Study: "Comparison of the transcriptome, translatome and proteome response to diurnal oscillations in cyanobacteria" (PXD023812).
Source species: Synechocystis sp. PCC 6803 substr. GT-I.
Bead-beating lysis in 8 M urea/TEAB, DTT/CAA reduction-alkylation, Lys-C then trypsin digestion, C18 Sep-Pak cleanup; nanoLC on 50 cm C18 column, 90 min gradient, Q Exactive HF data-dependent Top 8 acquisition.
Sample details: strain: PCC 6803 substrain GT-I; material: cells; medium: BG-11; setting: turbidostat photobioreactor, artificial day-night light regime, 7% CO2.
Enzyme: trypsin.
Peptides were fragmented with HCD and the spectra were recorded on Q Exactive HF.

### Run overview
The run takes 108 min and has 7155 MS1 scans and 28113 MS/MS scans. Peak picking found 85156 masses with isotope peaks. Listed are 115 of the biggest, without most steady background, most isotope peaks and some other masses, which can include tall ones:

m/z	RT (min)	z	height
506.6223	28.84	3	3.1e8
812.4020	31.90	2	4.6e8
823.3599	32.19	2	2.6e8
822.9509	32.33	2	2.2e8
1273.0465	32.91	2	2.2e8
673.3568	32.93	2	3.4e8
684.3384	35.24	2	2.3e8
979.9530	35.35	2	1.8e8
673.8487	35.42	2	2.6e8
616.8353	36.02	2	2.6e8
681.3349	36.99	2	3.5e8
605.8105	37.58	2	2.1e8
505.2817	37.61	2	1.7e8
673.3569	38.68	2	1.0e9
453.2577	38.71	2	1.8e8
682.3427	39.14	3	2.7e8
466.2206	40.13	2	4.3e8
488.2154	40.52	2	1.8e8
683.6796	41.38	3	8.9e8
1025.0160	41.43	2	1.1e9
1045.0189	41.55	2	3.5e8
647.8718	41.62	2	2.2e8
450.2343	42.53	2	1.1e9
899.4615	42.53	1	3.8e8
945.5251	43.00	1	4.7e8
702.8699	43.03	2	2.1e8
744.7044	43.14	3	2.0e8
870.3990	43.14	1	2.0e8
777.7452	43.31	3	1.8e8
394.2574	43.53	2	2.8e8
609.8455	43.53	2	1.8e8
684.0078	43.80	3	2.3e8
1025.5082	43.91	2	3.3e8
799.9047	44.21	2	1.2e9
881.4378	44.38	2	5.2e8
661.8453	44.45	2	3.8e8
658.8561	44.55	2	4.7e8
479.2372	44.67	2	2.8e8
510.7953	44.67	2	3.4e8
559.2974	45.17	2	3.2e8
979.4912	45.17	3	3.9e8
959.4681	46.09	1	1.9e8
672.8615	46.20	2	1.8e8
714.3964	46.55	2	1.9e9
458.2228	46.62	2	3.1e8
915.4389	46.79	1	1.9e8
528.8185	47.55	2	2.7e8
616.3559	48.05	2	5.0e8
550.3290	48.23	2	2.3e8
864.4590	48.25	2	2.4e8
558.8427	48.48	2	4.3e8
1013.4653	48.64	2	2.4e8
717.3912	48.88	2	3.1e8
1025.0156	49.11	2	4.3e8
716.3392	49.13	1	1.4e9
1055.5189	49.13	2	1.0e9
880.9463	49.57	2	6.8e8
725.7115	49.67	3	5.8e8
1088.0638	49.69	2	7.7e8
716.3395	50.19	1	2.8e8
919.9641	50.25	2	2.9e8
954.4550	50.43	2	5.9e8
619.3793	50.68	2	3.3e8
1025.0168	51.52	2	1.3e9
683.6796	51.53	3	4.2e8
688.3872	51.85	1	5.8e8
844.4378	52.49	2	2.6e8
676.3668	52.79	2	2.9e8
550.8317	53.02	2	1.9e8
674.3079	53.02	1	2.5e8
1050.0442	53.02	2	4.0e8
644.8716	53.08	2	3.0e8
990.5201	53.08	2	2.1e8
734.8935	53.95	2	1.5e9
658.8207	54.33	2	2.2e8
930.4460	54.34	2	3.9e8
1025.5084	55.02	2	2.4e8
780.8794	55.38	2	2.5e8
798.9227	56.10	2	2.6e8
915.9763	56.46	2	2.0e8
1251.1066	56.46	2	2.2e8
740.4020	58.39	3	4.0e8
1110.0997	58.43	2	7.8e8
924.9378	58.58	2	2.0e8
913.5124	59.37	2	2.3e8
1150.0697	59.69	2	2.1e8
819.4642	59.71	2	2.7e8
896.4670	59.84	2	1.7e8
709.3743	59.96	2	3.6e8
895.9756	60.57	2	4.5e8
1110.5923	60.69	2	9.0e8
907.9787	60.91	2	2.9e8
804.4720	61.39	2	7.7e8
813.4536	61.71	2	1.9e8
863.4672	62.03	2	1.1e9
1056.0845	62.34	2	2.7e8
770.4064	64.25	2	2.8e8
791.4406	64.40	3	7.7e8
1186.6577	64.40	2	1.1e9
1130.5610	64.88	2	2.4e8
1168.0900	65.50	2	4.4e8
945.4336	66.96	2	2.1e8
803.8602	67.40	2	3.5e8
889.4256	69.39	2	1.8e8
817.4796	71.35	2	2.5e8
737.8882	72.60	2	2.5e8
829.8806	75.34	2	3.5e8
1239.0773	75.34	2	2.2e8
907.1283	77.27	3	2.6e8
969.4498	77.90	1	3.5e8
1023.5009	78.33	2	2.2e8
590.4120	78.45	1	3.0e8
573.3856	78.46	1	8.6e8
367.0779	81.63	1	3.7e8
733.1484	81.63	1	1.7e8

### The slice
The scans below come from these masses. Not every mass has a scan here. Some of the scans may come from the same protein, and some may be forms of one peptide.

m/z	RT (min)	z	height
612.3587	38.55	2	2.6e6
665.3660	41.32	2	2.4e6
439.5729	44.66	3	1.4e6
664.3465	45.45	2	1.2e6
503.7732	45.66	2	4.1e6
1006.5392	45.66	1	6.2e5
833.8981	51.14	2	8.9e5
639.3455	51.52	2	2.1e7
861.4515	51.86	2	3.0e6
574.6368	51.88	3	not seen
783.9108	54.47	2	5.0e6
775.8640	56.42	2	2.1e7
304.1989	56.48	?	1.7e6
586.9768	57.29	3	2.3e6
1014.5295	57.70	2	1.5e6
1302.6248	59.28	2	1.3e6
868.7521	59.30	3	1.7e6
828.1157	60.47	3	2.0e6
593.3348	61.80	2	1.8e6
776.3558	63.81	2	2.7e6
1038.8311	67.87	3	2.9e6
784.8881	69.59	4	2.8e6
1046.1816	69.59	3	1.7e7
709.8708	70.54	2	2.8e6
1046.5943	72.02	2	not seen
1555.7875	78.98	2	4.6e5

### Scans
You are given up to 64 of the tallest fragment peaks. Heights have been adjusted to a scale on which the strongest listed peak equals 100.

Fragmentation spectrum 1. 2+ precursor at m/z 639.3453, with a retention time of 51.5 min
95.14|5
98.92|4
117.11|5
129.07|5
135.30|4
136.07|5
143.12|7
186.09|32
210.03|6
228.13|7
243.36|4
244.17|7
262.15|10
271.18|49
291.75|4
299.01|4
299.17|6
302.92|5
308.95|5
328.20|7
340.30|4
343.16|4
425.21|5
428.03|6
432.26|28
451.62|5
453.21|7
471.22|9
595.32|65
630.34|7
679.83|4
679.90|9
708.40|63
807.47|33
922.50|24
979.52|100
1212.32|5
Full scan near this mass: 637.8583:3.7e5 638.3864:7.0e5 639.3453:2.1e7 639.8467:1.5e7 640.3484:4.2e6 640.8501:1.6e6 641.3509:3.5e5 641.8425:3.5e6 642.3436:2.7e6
Proposed peptides: {"AGGLGDVIYGLSR": "firm"}
Assignments: 262.15 -> y2, 432.26 -> y4, 595.32 -> y5, 708.40 -> y6, 807.47 -> y7, 922.50 -> y8, 979.52 -> y9, 129.07 -> b2, 186.09 -> b3, 299.17 -> b4, 471.22 -> b6, 453.21 -> b6-H2O, 271.18 -> a4, 630.34 -> precursor-H2O^2+, 228.13 -> int. GGL, 343.16 -> int. GLGD

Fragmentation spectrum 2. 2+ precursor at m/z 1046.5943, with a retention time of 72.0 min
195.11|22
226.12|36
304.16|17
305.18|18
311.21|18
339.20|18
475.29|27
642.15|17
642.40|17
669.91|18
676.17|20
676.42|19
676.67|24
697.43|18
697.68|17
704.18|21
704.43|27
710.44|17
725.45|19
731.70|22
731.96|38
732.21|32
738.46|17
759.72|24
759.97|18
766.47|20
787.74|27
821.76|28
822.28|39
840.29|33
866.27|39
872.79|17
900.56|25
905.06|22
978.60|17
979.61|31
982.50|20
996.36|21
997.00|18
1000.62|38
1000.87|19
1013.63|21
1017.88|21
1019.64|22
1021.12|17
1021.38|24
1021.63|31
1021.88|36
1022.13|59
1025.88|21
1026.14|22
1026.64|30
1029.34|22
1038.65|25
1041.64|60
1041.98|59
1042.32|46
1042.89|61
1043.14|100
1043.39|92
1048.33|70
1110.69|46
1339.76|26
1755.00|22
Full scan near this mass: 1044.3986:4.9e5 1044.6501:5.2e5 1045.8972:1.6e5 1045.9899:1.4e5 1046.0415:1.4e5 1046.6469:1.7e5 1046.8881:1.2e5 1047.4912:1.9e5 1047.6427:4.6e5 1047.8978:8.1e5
Proposed peptides: {"PGAIGPLFNDPLLQAIGIGTK": "good"}
Assignments: 305.18 -> y3, 475.29 -> y5, 1013.63 -> y10, 1110.69 -> y11, 1339.76 -> y13, 226.12 -> b3, 339.20 -> b4, 982.50 -> b10, 311.21 -> a4

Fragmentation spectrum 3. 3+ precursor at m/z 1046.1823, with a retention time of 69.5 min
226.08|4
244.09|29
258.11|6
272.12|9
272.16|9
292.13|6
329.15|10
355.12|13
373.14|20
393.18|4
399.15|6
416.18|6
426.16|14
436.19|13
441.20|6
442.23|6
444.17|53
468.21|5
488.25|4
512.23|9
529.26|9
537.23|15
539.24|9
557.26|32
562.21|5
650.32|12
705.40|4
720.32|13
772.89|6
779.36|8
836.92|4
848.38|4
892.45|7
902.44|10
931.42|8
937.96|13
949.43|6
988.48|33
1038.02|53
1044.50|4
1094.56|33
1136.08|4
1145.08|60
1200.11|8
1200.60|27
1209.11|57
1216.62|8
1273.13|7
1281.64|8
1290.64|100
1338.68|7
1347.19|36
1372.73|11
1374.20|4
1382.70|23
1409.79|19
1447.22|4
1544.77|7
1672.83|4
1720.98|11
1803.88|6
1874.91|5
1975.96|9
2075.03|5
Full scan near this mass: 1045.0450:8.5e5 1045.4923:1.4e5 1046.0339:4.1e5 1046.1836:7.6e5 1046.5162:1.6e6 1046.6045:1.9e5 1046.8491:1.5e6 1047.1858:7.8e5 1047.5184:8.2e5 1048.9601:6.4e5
Proposed peptides: {"DGAEALYQTIVTAMQGDRPQVLELTC(cam)EK": "firm"}
Assignments: 436.19 -> y3, 537.23 -> y4, 650.32 -> y5, 779.36 -> y6, 892.45 -> y7, 1216.62 -> y10, 1372.73 -> y11, 1544.77 -> y13, 772.89 -> y13^2+, 1672.83 -> y14, 836.92 -> y14^2+, 1803.88 -> y15, 902.44 -> y15^2+, 1874.91 -> y16, 937.96 -> y16^2+, 1975.96 -> y17, 988.48 -> y17^2+, 2075.03 -> y18, 1038.02 -> y18^2+, 1094.56 -> y19^2+, 1145.08 -> y20^2+, 1209.11 -> y21^2+, 1290.64 -> y22^2+, 1347.19 -> y23^2+, 1382.70 -> y24^2+, 1447.22 -> y25^2+, 244.09 -> b3, 373.14 -> b4, 444.17 -> b5, 557.26 -> b6, 720.32 -> b7, 848.38 -> b8, 949.43 -> b9, 1136.08 -> y20-H2O^2+, 1200.11 -> y21-H2O^2+, 1200.60 -> y21-NH3^2+, 1281.64 -> y22-H2O^2+, 1338.68 -> y23-NH3^2+, 1374.20 -> y24-NH3^2+, 226.08 -> b3-H2O, 355.12 -> b4-H2O, 426.16 -> b5-H2O, 539.24 -> b6-H2O, 931.42 -> b9-H2O, 1044.50 -> b10-H2O, 416.18 -> a5, 529.26 -> a6, 258.11 -> int. GAE, 272.12 -> int. AEA, 272.16 -> int. VTA, 292.13 -> int. YQ, 329.15 -> int. GAEA, 393.18 -> int. YQT

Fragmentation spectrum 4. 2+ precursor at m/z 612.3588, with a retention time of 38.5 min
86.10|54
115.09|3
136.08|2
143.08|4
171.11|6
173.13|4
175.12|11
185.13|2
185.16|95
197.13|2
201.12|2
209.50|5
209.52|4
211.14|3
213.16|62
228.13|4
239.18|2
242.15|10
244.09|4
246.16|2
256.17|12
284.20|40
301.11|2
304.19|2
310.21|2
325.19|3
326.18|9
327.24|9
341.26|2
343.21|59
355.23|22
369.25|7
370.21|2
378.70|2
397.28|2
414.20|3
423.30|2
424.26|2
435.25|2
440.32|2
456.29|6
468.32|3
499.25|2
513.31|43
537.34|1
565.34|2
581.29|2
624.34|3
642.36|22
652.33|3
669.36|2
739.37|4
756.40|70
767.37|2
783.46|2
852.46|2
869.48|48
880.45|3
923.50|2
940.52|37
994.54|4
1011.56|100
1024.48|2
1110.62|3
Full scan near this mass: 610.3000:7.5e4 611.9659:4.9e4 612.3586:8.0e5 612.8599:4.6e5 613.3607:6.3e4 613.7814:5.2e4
Proposed peptides: {"LVAALNEGIPAR": "firm"}
Assignments: 175.12 -> y1, 246.16 -> y2, 343.21 -> y3, 456.29 -> y4, 513.31 -> y5, 642.36 -> y6, 756.40 -> y7, 378.70 -> y7^2+, 869.48 -> y8, 435.25 -> y8^2+, 940.52 -> y9, 1011.56 -> y10, 1110.62 -> y11, 213.16 -> b2, 284.20 -> b3, 355.23 -> b4, 468.32 -> b5, 326.18 -> y3-NH3, 624.34 -> y6-H2O, 739.37 -> y7-NH3, 852.46 -> y8-NH3, 923.50 -> y9-NH3, 994.54 -> y10-NH3, 565.34 -> b6-NH3, 185.16 -> a2, 327.24 -> a4, 440.32 -> a5, 115.09 -> int. AA-CO, 143.08 -> int. AA, 171.11 -> int. VA, 185.13 -> int. AL, 211.14 -> int. IP, 228.13 -> int. LN, 242.15 -> int. VAA, 244.09 -> int. NE, 256.17 -> int. AAL, 301.11 -> int. NEG, 370.21 -> int. AALN, 414.20 -> int. LNEG, 86.10 -> L/I immonium

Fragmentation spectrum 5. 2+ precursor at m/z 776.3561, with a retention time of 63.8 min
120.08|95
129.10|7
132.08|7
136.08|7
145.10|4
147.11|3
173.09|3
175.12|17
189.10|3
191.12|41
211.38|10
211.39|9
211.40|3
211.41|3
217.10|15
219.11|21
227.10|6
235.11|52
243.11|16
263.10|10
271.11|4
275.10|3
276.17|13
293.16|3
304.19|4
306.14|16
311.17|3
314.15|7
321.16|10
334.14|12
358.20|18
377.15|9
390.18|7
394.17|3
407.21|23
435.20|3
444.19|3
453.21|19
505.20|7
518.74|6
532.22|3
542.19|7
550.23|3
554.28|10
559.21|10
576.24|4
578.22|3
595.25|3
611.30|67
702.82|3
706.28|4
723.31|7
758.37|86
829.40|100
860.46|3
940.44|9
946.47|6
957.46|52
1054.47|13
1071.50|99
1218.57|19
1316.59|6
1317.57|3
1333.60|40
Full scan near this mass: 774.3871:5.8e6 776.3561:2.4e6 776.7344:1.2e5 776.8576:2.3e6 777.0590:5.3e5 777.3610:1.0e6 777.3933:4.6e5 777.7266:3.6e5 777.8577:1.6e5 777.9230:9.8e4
Proposed peptides: {"FAN(deam)FNQAFGFMTR": "firm"}
Assignments: 175.12 -> y1, 276.17 -> y2, 407.21 -> y3, 554.28 -> y4, 611.30 -> y5, 758.37 -> y6, 829.40 -> y7, 957.46 -> y8, 1071.50 -> y9, 1218.57 -> y10, 1333.60 -> y11, 702.82 -> y12^2+, 219.11 -> b2, 334.14 -> b3, 595.25 -> b5, 723.31 -> b6, 390.18 -> y3-NH3, 940.44 -> y8-NH3, 1054.47 -> y9-NH3, 578.22 -> b5-NH3, 706.28 -> b6-NH3, 191.12 -> a2, 306.14 -> a3, 235.11 -> int. N(deam)F-CO, 243.11 -> int. NQ, 263.10 -> int. N(deam)F, 314.15 -> int. NQA, 377.15 -> int. N(deam)FN, 505.20 -> int. N(deam)FNQ, 120.08 -> F immonium

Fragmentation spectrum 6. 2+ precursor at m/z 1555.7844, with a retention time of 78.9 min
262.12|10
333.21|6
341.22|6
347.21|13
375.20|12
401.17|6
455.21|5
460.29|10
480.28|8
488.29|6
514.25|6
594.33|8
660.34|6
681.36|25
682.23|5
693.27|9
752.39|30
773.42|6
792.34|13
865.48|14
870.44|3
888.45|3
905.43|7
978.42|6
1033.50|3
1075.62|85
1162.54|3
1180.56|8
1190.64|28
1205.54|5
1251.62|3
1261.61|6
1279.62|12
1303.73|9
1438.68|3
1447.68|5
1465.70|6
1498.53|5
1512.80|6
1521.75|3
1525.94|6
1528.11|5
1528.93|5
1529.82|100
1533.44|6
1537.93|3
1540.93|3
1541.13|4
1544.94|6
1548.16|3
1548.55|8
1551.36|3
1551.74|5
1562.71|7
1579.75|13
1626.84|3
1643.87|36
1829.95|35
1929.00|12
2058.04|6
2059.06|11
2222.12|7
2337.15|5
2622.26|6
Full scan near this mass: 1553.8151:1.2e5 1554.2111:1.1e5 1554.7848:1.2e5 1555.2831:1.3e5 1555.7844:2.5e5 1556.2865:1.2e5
Proposed peptides: {"FGGILN(deam)GLDYEVWNPEIDPLLASNFSVK via the M+2 peak": "good"}
Assignments: 333.21 -> y3, 480.28 -> y4, 594.33 -> y5, 681.36 -> y6, 752.39 -> y7, 865.48 -> y8, 1075.62 -> y10, 1190.64 -> y11, 1303.73 -> y12, 1529.82 -> y14, 1643.87 -> y15, 1829.95 -> y16, 1929.00 -> y17, 2058.04 -> y18, 262.12 -> b3, 375.20 -> b4, 488.29 -> b5, 660.34 -> b7, 773.42 -> b8, 888.45 -> b9, 1180.56 -> b11, 1279.62 -> b12, 1465.70 -> b13, 1579.75 -> b14, 1512.80 -> y14-NH3, 1626.84 -> y15-NH3, 870.44 -> b9-H2O, 1033.50 -> b10-H2O, 1162.54 -> b11-H2O, 1261.61 -> b12-H2O, 1447.68 -> b13-H2O, 1562.71 -> b14-NH3, 347.21 -> a4, 460.29 -> a5, 1251.62 -> a12, 1551.74 -> a14, 341.22 -> int. GGIL, 401.17 -> int. N(deam)GLD, 455.21 -> int. PEID, 2059.06 -> y18 isotope

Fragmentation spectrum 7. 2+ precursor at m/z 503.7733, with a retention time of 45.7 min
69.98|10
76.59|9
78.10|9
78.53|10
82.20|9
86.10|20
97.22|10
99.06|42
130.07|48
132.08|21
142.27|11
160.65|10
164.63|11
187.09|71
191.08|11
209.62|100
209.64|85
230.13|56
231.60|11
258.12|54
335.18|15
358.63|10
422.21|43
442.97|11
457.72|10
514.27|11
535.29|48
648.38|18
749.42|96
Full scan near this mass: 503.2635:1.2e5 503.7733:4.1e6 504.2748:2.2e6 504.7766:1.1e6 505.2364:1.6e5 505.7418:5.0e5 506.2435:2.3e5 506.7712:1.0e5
Proposed peptides: {"AWTIISGMK": "firm"}
Assignments: 335.18 -> y3, 422.21 -> y4, 535.29 -> y5, 648.38 -> y6, 749.42 -> y7, 258.12 -> b2, 230.13 -> a2, 86.10 -> L/I immonium

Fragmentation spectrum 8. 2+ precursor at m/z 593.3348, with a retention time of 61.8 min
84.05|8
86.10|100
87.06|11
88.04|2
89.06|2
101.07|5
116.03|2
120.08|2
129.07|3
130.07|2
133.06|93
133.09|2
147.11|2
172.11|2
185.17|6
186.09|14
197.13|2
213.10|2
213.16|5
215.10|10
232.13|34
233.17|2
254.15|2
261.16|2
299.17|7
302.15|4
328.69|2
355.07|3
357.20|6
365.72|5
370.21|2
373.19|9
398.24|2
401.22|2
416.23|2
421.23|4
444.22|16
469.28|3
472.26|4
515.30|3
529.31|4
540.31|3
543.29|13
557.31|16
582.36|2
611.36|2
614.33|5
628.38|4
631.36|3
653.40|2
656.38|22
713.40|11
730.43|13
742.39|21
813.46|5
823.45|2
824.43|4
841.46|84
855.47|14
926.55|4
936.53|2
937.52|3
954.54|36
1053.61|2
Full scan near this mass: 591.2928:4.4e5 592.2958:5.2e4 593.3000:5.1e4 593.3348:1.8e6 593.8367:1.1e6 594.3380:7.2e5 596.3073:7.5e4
Proposed peptides: {"VPGFAALGQIVN": "firm"}
Assignments: 133.06 -> y1, 232.13 -> y2, 197.13 -> b2, 254.15 -> b3, 401.22 -> b4, 472.26 -> b5, 543.29 -> b6, 656.38 -> b7, 713.40 -> b8, 841.46 -> b9, 954.54 -> b10, 1053.61 -> b11, 116.03 -> y1-NH3, 215.10 -> y2-NH3, 823.45 -> b9-H2O, 824.43 -> b9-NH3, 936.53 -> b10-H2O, 937.52 -> b10-NH3, 515.30 -> a6, 628.38 -> a7, 813.46 -> a9, 926.55 -> a10, 185.17 -> int. IV-CO, 186.09 -> int. GQ, 213.16 -> int. IV, 299.17 -> int. LGQ, 302.15 -> int. PGF, 370.21 -> int. ALGQ, 373.19 -> int. PGFA, 398.24 -> int. GQIV, 444.22 -> int. PGFAA, 557.31 -> int. PGFAAL, 84.05 -> Q-NH3 immonium, 86.10 -> L/I immonium, 87.06 -> N immonium, 101.07 -> Q immonium, 120.08 -> F immonium

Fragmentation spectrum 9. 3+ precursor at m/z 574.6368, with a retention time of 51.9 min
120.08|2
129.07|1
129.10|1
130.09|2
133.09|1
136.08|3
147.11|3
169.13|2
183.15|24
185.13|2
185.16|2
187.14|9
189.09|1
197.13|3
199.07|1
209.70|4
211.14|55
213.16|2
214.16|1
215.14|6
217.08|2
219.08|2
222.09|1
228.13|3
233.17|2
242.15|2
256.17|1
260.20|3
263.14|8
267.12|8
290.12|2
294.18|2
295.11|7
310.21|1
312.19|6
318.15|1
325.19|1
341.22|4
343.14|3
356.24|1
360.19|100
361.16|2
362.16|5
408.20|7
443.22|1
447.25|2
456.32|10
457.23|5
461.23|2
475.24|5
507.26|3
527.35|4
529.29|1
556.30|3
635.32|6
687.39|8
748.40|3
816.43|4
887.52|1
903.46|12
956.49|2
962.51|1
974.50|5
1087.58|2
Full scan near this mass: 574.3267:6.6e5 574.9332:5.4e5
Proposed peptides: {"MYIVQIASEC(cam)APVIK": "firm"}
Assignments: 147.11 -> y1, 260.20 -> y2, 456.32 -> y4, 527.35 -> y5, 687.39 -> y6, 816.43 -> y7, 903.46 -> y8, 974.50 -> y9, 1087.58 -> y10, 295.11 -> b2, 408.20 -> b3, 507.26 -> b4, 635.32 -> b5, 748.40 -> b6, 129.10 -> y1-H2O, 130.09 -> y1-NH3, 956.49 -> y9-H2O, 267.12 -> a2, 310.21 -> int. PVI, 341.22 -> int. IVQ, 136.08 -> Y immonium

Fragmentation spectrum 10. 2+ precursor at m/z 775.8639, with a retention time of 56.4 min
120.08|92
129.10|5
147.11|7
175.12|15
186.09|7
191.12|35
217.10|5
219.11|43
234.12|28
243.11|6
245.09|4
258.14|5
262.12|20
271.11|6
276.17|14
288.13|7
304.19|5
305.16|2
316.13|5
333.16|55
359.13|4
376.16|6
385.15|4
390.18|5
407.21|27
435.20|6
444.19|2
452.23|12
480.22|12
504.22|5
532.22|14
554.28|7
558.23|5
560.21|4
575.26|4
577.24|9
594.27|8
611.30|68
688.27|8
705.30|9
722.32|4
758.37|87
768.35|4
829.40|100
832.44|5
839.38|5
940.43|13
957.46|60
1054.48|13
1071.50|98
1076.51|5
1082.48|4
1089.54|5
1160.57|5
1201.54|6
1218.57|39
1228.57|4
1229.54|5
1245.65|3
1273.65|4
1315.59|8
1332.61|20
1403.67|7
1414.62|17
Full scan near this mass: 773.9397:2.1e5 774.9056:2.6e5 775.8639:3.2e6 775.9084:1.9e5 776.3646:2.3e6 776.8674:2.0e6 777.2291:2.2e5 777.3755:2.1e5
Relative to scan 5, the neutral mass is about 0.98 Da lighter. Shared peaks include that scan's y3, y4, y5, y6, y7, y8, y9 and y10. Moved by the same mass: that scan's b3 to 333.16, b5 to 594.27, b6 to 722.32, y11 to 1332.61.
Proposed peptides: {"FANFNQAFGFMTR": "firm"}
Assignments: 175.12 -> y1, 276.17 -> y2, 407.21 -> y3, 554.28 -> y4, 611.30 -> y5, 758.37 -> y6, 829.40 -> y7, 957.46 -> y8, 1071.50 -> y9, 1218.57 -> y10, 1332.61 -> y11, 219.11 -> b2, 333.16 -> b3, 480.22 -> b4, 594.27 -> b5, 722.32 -> b6, 940.43 -> b8, 390.18 -> y3-NH3, 1054.48 -> y9-NH3, 1201.54 -> y10-NH3, 1315.59 -> y11-NH3, 316.13 -> b3-NH3, 577.24 -> b5-NH3, 705.30 -> b6-NH3, 191.12 -> a2, 305.16 -> a3, 452.23 -> a4, 186.09 -> int. AN, 234.12 -> int. NF-CO, 243.11 -> int. NQ, 262.12 -> int. NF, 376.16 -> int. NFN, 504.22 -> int. NFNQ, 120.08 -> F immonium

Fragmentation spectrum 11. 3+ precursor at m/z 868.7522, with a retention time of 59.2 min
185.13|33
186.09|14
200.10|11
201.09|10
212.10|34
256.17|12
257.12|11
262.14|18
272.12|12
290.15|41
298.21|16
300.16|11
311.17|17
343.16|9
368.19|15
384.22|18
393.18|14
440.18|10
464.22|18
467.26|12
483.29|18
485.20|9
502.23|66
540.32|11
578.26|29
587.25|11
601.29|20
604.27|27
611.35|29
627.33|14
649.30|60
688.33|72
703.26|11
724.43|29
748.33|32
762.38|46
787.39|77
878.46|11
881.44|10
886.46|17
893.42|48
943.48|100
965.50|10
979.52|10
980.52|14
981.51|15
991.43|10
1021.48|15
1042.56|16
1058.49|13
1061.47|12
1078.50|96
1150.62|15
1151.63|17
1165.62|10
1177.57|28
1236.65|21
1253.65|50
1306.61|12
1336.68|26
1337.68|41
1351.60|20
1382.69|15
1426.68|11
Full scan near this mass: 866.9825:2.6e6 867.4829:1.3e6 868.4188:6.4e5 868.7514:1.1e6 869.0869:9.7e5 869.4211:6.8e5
Proposed peptides: {"AEAANFPFC(cam)TIEPNVGVVSVPDDR": "firm"}
Assignments: 290.15 -> y2, 502.23 -> y4, 601.29 -> y5, 688.33 -> y6, 787.39 -> y7, 886.46 -> y8, 943.48 -> y9, 1042.56 -> y10, 1253.65 -> y12, 627.33 -> y12^2+, 1382.69 -> y13, 201.09 -> b2, 272.12 -> b3, 343.16 -> b4, 604.27 -> b6, 1351.60 -> b12, 485.20 -> y4-NH3, 440.18 -> b5-NH3, 587.25 -> b6-NH3, 256.17 -> int. VGV, 257.12 -> int. AAN, 311.17 -> int. PNV, 368.19 -> int. PNVG, 467.26 -> int. PNVGV, 748.33 -> int. PFC(cam)TIE

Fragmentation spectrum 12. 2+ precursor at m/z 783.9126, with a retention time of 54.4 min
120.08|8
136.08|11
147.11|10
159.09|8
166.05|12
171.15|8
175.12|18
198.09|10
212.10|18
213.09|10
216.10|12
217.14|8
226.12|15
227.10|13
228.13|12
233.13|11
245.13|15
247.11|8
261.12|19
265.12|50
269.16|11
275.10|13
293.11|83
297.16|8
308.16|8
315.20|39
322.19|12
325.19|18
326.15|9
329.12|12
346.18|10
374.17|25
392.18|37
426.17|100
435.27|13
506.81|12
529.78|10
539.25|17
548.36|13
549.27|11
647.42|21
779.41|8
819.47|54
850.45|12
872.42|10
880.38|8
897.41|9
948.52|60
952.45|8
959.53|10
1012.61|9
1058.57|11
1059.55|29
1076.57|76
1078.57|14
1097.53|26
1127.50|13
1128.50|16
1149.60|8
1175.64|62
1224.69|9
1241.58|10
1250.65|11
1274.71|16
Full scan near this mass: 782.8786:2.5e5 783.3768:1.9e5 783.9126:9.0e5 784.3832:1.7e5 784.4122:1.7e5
Proposed peptides: {"EYVVQEGDVLLFR": "firm"}
Assignments: 175.12 -> y1, 322.19 -> y2, 435.27 -> y3, 548.36 -> y4, 647.42 -> y5, 819.47 -> y7, 948.52 -> y8, 1076.57 -> y9, 1175.64 -> y10, 1274.71 -> y11, 293.11 -> b2, 392.18 -> b3, 1058.57 -> y9-H2O, 1059.55 -> y9-NH3, 529.78 -> y9-H2O^2+, 275.10 -> b2-H2O, 374.17 -> b3-H2O, 265.12 -> a2, 228.13 -> int. VQ, 120.08 -> F immonium, 136.08 -> Y immonium

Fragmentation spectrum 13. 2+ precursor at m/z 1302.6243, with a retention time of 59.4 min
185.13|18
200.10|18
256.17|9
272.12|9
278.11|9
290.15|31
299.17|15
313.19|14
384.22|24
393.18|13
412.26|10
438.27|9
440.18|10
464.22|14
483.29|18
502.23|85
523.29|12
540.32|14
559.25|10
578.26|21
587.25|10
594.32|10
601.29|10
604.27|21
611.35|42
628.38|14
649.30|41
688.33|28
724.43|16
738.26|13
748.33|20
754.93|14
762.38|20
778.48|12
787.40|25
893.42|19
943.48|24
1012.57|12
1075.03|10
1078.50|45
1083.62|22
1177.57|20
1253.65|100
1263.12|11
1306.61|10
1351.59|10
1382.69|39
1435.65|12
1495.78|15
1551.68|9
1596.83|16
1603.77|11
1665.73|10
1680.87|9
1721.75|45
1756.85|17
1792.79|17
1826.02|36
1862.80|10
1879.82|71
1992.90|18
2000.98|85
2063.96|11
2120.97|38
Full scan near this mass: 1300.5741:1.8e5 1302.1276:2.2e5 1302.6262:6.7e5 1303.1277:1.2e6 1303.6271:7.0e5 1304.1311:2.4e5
Same neutral mass as scan 11, in a different charge state and at about the same time. Recurring here: that scan's y2, y4, y5, y6, y7, y9, y12 and y13.
Proposed peptides: {"AEAANFPFC(cam)TIEPNVGVVSVPDDR": "firm"}
Assignments: 290.15 -> y2, 502.23 -> y4, 601.29 -> y5, 688.33 -> y6, 787.40 -> y7, 943.48 -> y9, 1253.65 -> y12, 1382.69 -> y13, 1495.78 -> y14, 1596.83 -> y15, 1756.85 -> y16, 2000.98 -> y18, 272.12 -> b3, 604.27 -> b6, 1351.59 -> b12, 440.18 -> b5-NH3, 587.25 -> b6-NH3, 748.33 -> int. PFC(cam)TIE
Another precursor seems to contribute: AIAQVGAISAGNDEEVGQMIANAMDK, charge 2, m/z 1302.13; its peaks: 185.13 -> b2, 256.17 -> b3, 384.22 -> b4, 393.18 -> y3, 464.22 -> y4, 483.29 -> b5, 540.32 -> b6, 578.26 -> y5, 611.35 -> b7, 649.30 -> y6, 724.43 -> b8, 762.38 -> y7, 893.42 -> y8, 1078.50 -> y10, 1177.57 -> y11, 1306.61 -> y12, 1435.65 -> y13, 1721.75 -> y16, 1792.79 -> y17, 1879.82 -> y18, 1992.90 -> y19, 2120.97 -> y21

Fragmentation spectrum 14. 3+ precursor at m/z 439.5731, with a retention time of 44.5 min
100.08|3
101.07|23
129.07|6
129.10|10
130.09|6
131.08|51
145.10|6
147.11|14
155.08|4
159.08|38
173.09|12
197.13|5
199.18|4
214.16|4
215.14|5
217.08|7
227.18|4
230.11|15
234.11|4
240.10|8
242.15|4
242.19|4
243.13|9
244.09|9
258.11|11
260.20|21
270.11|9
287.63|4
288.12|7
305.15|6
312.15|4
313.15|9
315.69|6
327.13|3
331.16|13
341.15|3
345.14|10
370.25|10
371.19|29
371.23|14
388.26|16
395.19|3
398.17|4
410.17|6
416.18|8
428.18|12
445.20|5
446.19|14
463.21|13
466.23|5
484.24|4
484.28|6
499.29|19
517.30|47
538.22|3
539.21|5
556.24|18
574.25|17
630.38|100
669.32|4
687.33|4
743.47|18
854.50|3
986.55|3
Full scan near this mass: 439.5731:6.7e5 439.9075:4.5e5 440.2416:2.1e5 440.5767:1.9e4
Proposed peptides: {"SAATDQILEQLK": "firm"}
Assignments: 147.11 -> y1, 260.20 -> y2, 388.26 -> y3, 517.30 -> y4, 630.38 -> y5, 315.69 -> y5^2+, 743.47 -> y6, 986.55 -> y8, 159.08 -> b2, 230.11 -> b3, 331.16 -> b4, 446.19 -> b5, 574.25 -> b6, 687.33 -> b7, 129.10 -> y1-H2O, 130.09 -> y1-NH3, 242.19 -> y2-H2O, 370.25 -> y3-H2O, 371.23 -> y3-NH3, 499.29 -> y4-H2O, 854.50 -> y7-NH3, 313.15 -> b4-H2O, 428.18 -> b5-H2O, 556.24 -> b6-H2O, 669.32 -> b7-H2O, 131.08 -> a2, 145.10 -> int. AT-CO, 155.08 -> int. AT-H2O, 173.09 -> int. AT, 199.18 -> int. IL-CO, 214.16 -> int. QI-CO, 215.14 -> int. LE-CO, 217.08 -> int. TD, 227.18 -> int. IL, 240.10 -> int. EQ-H2O, 242.15 -> int. QI, 243.13 -> int. LE, 244.09 -> int. DQ, 258.11 -> int. EQ, 270.11 -> int. ATD-H2O, 288.12 -> int. ATD, 327.13 -> int. TDQ-H2O, 345.14 -> int. TDQ, 371.19 -> int. LEQ, 416.18 -> int. ATDQ, 484.28 -> int. QILE, 101.07 -> Q immonium

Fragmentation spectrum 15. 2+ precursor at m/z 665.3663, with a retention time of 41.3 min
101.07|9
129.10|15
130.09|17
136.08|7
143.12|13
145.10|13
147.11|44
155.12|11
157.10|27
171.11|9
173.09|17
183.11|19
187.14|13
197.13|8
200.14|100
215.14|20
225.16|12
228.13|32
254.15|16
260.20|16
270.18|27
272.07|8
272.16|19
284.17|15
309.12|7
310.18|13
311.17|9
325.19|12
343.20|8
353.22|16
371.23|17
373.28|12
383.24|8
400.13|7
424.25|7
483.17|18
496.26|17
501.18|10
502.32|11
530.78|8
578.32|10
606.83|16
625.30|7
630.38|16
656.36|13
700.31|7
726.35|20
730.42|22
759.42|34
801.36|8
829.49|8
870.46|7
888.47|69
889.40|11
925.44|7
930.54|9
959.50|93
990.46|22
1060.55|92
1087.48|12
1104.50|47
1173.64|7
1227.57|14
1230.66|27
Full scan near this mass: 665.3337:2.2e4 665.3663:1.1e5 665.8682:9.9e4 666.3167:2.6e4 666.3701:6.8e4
Proposed peptides: {"VGLTAEEQELIK": "firm"}
Assignments: 147.11 -> y1, 260.20 -> y2, 373.28 -> y3, 502.32 -> y4, 630.38 -> y5, 759.42 -> y6, 888.47 -> y7, 959.50 -> y8, 1060.55 -> y9, 530.78 -> y9^2+, 1173.64 -> y10, 1230.66 -> y11, 157.10 -> b2, 270.18 -> b3, 371.23 -> b4, 130.09 -> y1-NH3, 870.46 -> y7-H2O, 578.32 -> y10-H2O^2+, 606.83 -> y11-H2O^2+, 353.22 -> b4-H2O, 424.25 -> b5-H2O, 129.10 -> a2, 656.36 -> precursor-H2O^2+, 143.12 -> int. GL-CO, 145.10 -> int. TA-CO, 171.11 -> int. GL, 173.09 -> int. TA, 187.14 -> int. LT-CO, 197.13 -> int. LT-H2O, 215.14 -> int. LT, 254.15 -> int. GLT-H2O, 272.16 -> int. GLT, 343.20 -> int. GLTA, 101.07 -> Q immonium
Another precursor seems to contribute: NLNTYTEWYK, charge 2, m/z 666.32; its peaks: 228.13 -> b2, 310.18 -> y2, 496.26 -> y3, 625.30 -> y4, 726.35 -> y5, 990.46 -> y7, 1104.50 -> y8

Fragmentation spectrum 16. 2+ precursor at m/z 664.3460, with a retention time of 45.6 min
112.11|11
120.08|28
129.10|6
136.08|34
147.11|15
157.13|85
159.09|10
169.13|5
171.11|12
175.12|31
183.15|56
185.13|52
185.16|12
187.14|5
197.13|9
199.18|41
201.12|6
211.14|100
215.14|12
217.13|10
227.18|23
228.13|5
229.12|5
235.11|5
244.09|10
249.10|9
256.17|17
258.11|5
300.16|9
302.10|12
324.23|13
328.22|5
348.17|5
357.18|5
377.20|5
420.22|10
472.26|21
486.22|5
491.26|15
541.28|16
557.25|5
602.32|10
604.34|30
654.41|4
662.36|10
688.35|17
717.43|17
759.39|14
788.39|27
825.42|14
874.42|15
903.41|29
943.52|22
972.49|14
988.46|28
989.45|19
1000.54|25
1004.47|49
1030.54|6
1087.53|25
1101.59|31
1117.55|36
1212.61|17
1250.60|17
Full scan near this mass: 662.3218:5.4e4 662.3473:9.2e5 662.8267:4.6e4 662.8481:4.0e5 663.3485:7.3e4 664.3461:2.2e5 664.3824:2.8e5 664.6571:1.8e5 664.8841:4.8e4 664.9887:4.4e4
Proposed peptides: {"INQFYLYNPR": "good"}
Assignments: 175.12 -> y1, 662.36 -> y5, 825.42 -> y6, 972.49 -> y7, 228.13 -> b2, 120.08 -> F immonium, 136.08 -> Y immonium
Another precursor seems to contribute: LLTGPEILAGSTR, charge 2, m/z 664.38; its peaks: 227.18 -> b2, 328.22 -> b3, 420.22 -> y4, 491.26 -> y5, 604.34 -> y6, 717.43 -> y7, 943.52 -> y9, 1000.54 -> y10, 1101.59 -> y11

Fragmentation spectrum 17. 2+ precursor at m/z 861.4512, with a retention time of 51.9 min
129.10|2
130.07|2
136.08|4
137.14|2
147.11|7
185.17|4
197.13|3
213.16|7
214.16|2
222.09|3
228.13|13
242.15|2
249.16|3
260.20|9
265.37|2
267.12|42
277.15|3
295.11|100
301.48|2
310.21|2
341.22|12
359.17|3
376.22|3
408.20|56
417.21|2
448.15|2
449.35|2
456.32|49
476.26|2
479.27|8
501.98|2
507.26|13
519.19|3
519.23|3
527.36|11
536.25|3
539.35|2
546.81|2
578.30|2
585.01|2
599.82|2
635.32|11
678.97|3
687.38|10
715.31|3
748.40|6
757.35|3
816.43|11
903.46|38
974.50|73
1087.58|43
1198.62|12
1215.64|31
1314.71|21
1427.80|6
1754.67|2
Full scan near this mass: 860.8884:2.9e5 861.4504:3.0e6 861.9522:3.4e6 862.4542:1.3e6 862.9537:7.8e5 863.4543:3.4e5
The same neutral mass as scan 9, at another charge and at about the same time. The peaks in common include scan 9's y2, y4, y5, y6, y7, y8, y9 and y10.
Proposed peptides: {"MYIVQIASEC(cam)APVIK": "firm"}
Assignments: 147.11 -> y1, 260.20 -> y2, 456.32 -> y4, 527.36 -> y5, 687.38 -> y6, 816.43 -> y7, 903.46 -> y8, 974.50 -> y9, 1087.58 -> y10, 1215.64 -> y11, 1314.71 -> y12, 1427.80 -> y13, 295.11 -> b2, 408.20 -> b3, 507.26 -> b4, 635.32 -> b5, 748.40 -> b6, 129.10 -> y1-H2O, 1198.62 -> y11-NH3, 267.12 -> a2, 479.27 -> a4, 185.17 -> int. IV-CO, 197.13 -> int. PV, 213.16 -> int. IV, 214.16 -> int. QI-CO, 228.13 -> int. VQ, 242.15 -> int. QI, 249.16 -> int. YI-CO, 277.15 -> int. YI, 310.21 -> int. PVI, 341.22 -> int. IVQ, 376.22 -> int. YIV, 448.15 -> int. ASEC(cam), 136.08 -> Y immonium

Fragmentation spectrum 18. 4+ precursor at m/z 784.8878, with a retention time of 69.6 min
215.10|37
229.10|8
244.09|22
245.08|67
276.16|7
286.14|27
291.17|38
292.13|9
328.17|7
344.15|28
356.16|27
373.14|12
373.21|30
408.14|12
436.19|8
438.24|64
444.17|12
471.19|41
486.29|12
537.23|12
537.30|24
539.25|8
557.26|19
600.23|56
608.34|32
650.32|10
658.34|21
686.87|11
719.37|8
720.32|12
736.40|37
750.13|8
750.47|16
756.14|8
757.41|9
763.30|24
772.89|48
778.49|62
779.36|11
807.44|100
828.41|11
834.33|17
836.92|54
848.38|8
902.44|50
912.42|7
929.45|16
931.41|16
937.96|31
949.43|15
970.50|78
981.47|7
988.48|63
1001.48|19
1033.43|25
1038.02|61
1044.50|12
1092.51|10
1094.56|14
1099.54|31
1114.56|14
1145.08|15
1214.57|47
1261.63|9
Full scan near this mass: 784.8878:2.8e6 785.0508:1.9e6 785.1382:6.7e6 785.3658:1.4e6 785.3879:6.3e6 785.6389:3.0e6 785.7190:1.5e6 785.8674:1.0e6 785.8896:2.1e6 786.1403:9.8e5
Same neutral mass as scan 3, in a different charge state and at about the same time. The peaks in common include that scan's y13^2+, y14^2+, y15^2+, y16^2+, y17^2+, y18^2+, y19^2+ and y20^2+.
Proposed peptides: {"DGAEALYQTIVTAMQGDRPQVLELTC(cam)EK": "firm"}
Assignments: 276.16 -> y2, 436.19 -> y3, 537.23 -> y4, 650.32 -> y5, 779.36 -> y6, 686.87 -> y11^2+, 772.89 -> y13^2+, 836.92 -> y14^2+, 902.44 -> y15^2+, 937.96 -> y16^2+, 988.48 -> y17^2+, 1038.02 -> y18^2+, 1094.56 -> y19^2+, 1145.08 -> y20^2+, 244.09 -> b3, 373.14 -> b4, 444.17 -> b5, 557.26 -> b6, 720.32 -> b7, 848.38 -> b8, 949.43 -> b9, 828.41 -> y14-NH3^2+, 929.45 -> y16-NH3^2+, 539.25 -> b6-H2O, 931.41 -> b9-H2O, 1044.50 -> b10-H2O

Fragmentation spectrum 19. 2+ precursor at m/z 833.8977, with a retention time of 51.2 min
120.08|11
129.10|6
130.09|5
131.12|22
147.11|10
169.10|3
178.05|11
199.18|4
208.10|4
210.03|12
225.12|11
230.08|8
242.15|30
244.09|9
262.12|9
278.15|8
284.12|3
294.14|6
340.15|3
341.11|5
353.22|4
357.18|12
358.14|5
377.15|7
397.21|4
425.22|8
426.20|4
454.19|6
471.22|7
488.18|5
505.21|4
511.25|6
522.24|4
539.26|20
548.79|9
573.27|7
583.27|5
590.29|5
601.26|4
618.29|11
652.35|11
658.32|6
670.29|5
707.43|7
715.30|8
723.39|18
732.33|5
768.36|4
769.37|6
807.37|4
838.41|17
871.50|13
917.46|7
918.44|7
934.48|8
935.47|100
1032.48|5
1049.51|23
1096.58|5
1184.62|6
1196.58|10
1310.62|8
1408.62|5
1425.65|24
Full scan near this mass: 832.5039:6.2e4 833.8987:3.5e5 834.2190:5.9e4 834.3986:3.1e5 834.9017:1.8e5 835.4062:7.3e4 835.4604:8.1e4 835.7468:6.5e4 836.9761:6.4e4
Proposed peptides: {"LQDNFNPN(deam)AINFMK": "firm"}
Assignments: 147.11 -> y1, 278.15 -> y2, 425.22 -> y3, 539.26 -> y4, 652.35 -> y5, 723.39 -> y6, 838.41 -> y7, 935.47 -> y8, 1049.51 -> y9, 1196.58 -> y10, 1310.62 -> y11, 1425.65 -> y12, 242.15 -> b2, 357.18 -> b3, 471.22 -> b4, 618.29 -> b5, 732.33 -> b6, 129.10 -> y1-H2O, 130.09 -> y1-NH3, 522.24 -> y4-NH3, 918.44 -> y8-NH3, 1032.48 -> y9-NH3, 1408.62 -> y12-NH3, 225.12 -> b2-NH3, 340.15 -> b3-NH3, 454.19 -> b4-NH3, 601.26 -> b5-NH3, 715.30 -> b6-NH3, 590.29 -> a5, 230.08 -> int. DN, 244.09 -> int. QD, 262.12 -> int. NF, 284.12 -> int. PN(deam)A, 358.14 -> int. QDN, 377.15 -> int. DNF, 397.21 -> int. PN(deam)AI, 505.21 -> int. QDNF, 511.25 -> int. PN(deam)AIN, 120.08 -> F immonium

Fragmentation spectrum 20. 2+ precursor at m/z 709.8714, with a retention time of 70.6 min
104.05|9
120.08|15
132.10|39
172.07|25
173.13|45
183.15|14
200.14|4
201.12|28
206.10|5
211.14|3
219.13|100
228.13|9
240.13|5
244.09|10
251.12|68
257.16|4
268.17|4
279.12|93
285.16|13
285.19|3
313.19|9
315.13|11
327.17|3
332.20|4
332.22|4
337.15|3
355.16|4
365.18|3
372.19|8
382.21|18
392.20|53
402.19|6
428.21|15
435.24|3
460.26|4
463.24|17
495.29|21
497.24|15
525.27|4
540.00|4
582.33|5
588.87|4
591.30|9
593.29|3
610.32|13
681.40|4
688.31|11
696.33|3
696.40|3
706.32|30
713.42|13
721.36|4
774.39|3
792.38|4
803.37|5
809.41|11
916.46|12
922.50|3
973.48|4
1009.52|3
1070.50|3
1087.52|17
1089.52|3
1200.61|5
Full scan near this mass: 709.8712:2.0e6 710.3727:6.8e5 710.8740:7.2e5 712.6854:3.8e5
Proposed peptides: {"MFLAQDPIGNLSI": "firm"}
Assignments: 132.10 -> y1, 219.13 -> y2, 332.22 -> y3, 713.42 -> y7, 279.12 -> b2, 392.20 -> b3, 463.24 -> b4, 591.30 -> b5, 706.32 -> b6, 803.37 -> b7, 916.46 -> b8, 973.48 -> b9, 1087.52 -> b10, 1200.61 -> b11, 201.12 -> y2-H2O, 696.40 -> y7-NH3, 688.31 -> b6-H2O, 1070.50 -> b10-NH3, 251.12 -> a2, 435.24 -> a4, 172.07 -> int. GN, 183.15 -> int. PI-CO, 200.14 -> int. NL-CO, 211.14 -> int. PI, 228.13 -> int. NL, 244.09 -> int. QD, 268.17 -> int. PIG, 285.16 -> int. IGN, 313.19 -> int. LAQ, 315.13 -> int. AQD, 332.20 -> int. FLA, 372.19 -> int. GNLS, 382.21 -> int. PIGN, 428.21 -> int. LAQD, 460.26 -> int. FLAQ, 495.29 -> int. PIGNL, 582.33 -> int. PIGNLS, 104.05 -> M immonium, 120.08 -> F immonium

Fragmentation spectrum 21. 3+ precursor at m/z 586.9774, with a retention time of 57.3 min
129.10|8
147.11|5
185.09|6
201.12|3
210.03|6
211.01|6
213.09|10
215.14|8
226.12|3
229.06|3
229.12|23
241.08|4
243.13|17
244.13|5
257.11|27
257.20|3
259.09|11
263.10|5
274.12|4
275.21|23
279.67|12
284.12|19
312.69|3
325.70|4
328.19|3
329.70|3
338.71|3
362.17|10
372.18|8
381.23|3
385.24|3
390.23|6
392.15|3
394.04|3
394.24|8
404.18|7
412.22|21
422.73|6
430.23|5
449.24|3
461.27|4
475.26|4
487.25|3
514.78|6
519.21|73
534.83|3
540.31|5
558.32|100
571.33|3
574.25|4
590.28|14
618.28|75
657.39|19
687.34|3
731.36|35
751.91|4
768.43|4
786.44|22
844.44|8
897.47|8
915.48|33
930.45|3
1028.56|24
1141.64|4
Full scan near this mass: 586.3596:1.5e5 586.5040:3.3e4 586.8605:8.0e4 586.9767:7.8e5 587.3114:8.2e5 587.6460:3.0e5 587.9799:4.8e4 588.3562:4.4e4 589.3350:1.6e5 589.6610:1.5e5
Proposed peptides: {"(+26)-TEFDVILEEVPADKK": "good"}
Assignments: 147.11 -> y1, 275.21 -> y2, 390.23 -> y3, 461.27 -> y4, 558.32 -> y5, 279.67 -> y5^2+, 657.39 -> y6, 786.44 -> y7, 915.48 -> y8, 1028.56 -> y9, 514.78 -> y9^2+, 1141.64 -> y10, 571.33 -> y10^2+, 751.91 -> y13^2+, 257.11 -> b2, 404.18 -> b3, 519.21 -> b4, 618.28 -> b5, 731.36 -> b6, 844.44 -> b7, 129.10 -> y1-H2O, 257.20 -> y2-H2O, 540.31 -> y5-H2O, 768.43 -> y7-H2O, 897.47 -> y8-H2O, 449.24 -> y8-H2O^2+, 229.12 -> a2, 590.28 -> a5, 215.14 -> int. LE-CO, 241.08 -> int. EE-H2O, 243.13 -> int. LE, 244.13 -> int. DK, 259.09 -> int. EE, 263.10 -> int. FD, 284.12 -> int. PAD, 328.19 -> int. DVI, 362.17 -> int. FDV, 372.18 -> int. LEE, 392.15 -> int. EFD, 412.22 -> int. PADK, 475.26 -> int. FDVI

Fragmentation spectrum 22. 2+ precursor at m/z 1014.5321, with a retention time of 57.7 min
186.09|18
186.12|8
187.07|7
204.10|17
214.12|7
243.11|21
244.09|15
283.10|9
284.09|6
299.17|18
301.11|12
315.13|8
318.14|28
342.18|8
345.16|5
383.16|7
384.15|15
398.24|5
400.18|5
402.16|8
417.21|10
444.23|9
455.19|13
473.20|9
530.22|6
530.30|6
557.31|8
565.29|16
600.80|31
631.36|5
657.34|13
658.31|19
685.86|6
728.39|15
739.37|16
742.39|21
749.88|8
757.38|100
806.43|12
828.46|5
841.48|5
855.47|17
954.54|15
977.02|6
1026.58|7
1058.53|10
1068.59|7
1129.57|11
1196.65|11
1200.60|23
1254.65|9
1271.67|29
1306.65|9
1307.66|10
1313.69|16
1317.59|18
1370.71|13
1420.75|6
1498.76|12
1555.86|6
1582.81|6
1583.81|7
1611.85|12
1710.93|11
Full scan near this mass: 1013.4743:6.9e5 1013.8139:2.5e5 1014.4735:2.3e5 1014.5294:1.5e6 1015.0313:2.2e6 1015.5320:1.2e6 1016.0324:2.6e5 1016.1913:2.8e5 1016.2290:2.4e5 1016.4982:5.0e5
Proposed peptides: {"DGAASAGKVPGFAALGQIVNQG": "firm"}
Assignments: 204.10 -> y2, 318.14 -> y3, 417.21 -> y4, 530.30 -> y5, 828.46 -> y8, 1271.67 -> y13, 1555.86 -> y16, 244.09 -> b3, 315.13 -> b4, 402.16 -> b5, 473.20 -> b6, 530.22 -> b7, 658.31 -> b8, 757.38 -> b9, 1058.53 -> b12, 1129.57 -> b13, 565.29 -> b13^2+, 1200.60 -> b14, 600.80 -> b14^2+, 1313.69 -> b15, 657.34 -> b15^2+, 1370.71 -> b16, 685.86 -> b16^2+, 1498.76 -> b17, 749.88 -> b17^2+, 1611.85 -> b18, 806.43 -> b18^2+, 1710.93 -> b19, 977.02 -> b21^2+, 186.09 -> y2-H2O, 187.07 -> y2-NH3, 301.11 -> y3-NH3, 400.18 -> y4-NH3, 1254.65 -> y13-NH3, 384.15 -> b5-H2O, 455.19 -> b6-H2O, 739.37 -> b9-H2O, 186.12 -> int. GK, 214.12 -> int. VN, 243.11 -> int. NQ, 299.17 -> int. LGQ, 342.18 -> int. VNQ, 398.24 -> int. GQIV, 444.23 -> int. PGFAA, 557.31 -> int. PGFAAL

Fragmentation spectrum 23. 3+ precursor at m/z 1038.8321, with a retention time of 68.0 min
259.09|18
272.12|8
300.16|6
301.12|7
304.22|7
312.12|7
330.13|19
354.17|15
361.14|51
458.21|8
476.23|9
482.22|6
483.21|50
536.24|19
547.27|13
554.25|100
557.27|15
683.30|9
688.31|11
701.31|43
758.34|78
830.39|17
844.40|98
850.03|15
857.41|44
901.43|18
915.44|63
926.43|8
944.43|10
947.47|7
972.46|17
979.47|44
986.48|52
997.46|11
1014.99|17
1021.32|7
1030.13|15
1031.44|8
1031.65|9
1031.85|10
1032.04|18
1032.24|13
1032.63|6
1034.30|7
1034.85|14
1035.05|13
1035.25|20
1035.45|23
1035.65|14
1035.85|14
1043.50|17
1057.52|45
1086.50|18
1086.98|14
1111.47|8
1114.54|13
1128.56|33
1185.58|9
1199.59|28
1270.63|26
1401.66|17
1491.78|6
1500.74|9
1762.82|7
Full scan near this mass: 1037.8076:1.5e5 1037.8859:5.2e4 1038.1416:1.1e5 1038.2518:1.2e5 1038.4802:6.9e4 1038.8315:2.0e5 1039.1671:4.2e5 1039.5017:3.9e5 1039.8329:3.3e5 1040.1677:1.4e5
Proposed peptides: {"(pyro)-QIEEAFGVSAAAPVGGM(ox)VMAAAAAAPAEAAEEK": "firm"}
Assignments: 476.23 -> y4, 547.27 -> y5, 844.40 -> y8, 915.44 -> y9, 986.48 -> y10, 1057.52 -> y11, 1128.56 -> y12, 1199.59 -> y13, 1270.63 -> y14, 1401.66 -> y15, 1500.74 -> y16, 979.47 -> y21^2+, 1014.99 -> y22^2+, 354.17 -> b3, 483.21 -> b4, 554.25 -> b5, 701.31 -> b6, 758.34 -> b7, 857.41 -> b8, 944.43 -> b9, 947.47 -> y21-CH4SO^2+, 536.24 -> b5-H2O, 683.30 -> b6-H2O, 926.43 -> b9-H2O, 997.46 -> b10-H2O, 259.09 -> int. EE, 272.12 -> int. AEA, 312.12 -> int. EEA-H2O, 330.13 -> int. EEA, 458.21 -> int. PVGGM(ox), 557.27 -> int. PVGGM(ox)V

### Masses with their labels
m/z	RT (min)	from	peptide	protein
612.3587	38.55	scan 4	LVAALNEGIPAR	ychF
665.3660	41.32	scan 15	VGLTAEEQELIK	ychF
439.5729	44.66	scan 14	SAATDQILEQLK	rplL
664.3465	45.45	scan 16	INQFYLYNPR	Slr0689 protein (P72961)
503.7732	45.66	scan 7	AWTIISGMK	ychF
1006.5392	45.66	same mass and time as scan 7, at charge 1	AWTIISGMK	ychF
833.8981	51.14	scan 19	LQDNFNPN(deam)AINFMK	glgA2
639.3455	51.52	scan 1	AGGLGDVIYGLSR	glgA2
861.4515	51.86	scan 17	MYIVQIASEC(cam)APVIK	glgA2
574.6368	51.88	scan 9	MYIVQIASEC(cam)APVIK	glgA2
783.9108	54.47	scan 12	EYVVQEGDVLLFR	ychF
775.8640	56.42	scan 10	FANFNQAFGFMTR	ssl2296
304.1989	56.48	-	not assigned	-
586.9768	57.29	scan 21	(+26)-TEFDVILEEVPADKK	rplL
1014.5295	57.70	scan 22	DGAASAGKVPGFAALGQIVNQG	ssl1972
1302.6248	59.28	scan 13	AEAANFPFC(cam)TIEPNVGVVSVPDDR	ychF
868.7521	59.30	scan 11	AEAANFPFC(cam)TIEPNVGVVSVPDDR	ychF
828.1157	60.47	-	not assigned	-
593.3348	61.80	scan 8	VPGFAALGQIVN	ssl1972
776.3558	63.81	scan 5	FAN(deam)FNQAFGFMTR	ssl2296
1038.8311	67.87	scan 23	(pyro)-QIEEAFGVSAAAPVGGM(ox)VMAAAAAAPAEAAEEK	rplL
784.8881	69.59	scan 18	DGAEALYQTIVTAMQGDRPQVLELTC(cam)EK	ssl1972
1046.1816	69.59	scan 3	DGAEALYQTIVTAMQGDRPQVLELTC(cam)EK	ssl1972
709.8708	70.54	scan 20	MFLAQDPIGNLSI	Slr0689 protein (P72961)
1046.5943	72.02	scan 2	PGAIGPLFNDPLLQAIGIGTK	Slr0689 protein (P72961)
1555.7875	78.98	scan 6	FGGILN(deam)GLDYEVWNPEIDPLLASNFSVK via the M+2 peak	glgA2

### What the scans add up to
- Scans 1, 6, 9, 17 and 19: 4 peptides of Probable glycogen synthase 2 (glgA2, P72623). These scans cover residues 1-28, 196-209 and 249-276 of its 491 residues.
- Scans 2, 16 and 20: 3 peptides of Slr0689 protein (slr0689, P72961). These scans cover residues 155-164, 200-220 and 386-398 of its 398 residues.
- Scans 3, 8, 18 and 22: 3 peptides of UPF0367 protein ssl1972 (ssl1972, P72925). These scans cover residues 23-50 and 72-93 of its 93 residues.
- Scans 4, 7, 11, 12, 13 and 15: 5 peptides of Ribosome-binding ATPase YchF (ychF, P73886). These scans cover residues 27-50, 167-178, 180-191, 292-300 and 348-360 of its 363 residues.
- Scans 14, 21 and 23: 3 peptides of Large ribosomal subunit protein bL12 (rplL, P23349). These scans cover residues 2-13 and 26-73 of its 128 residues.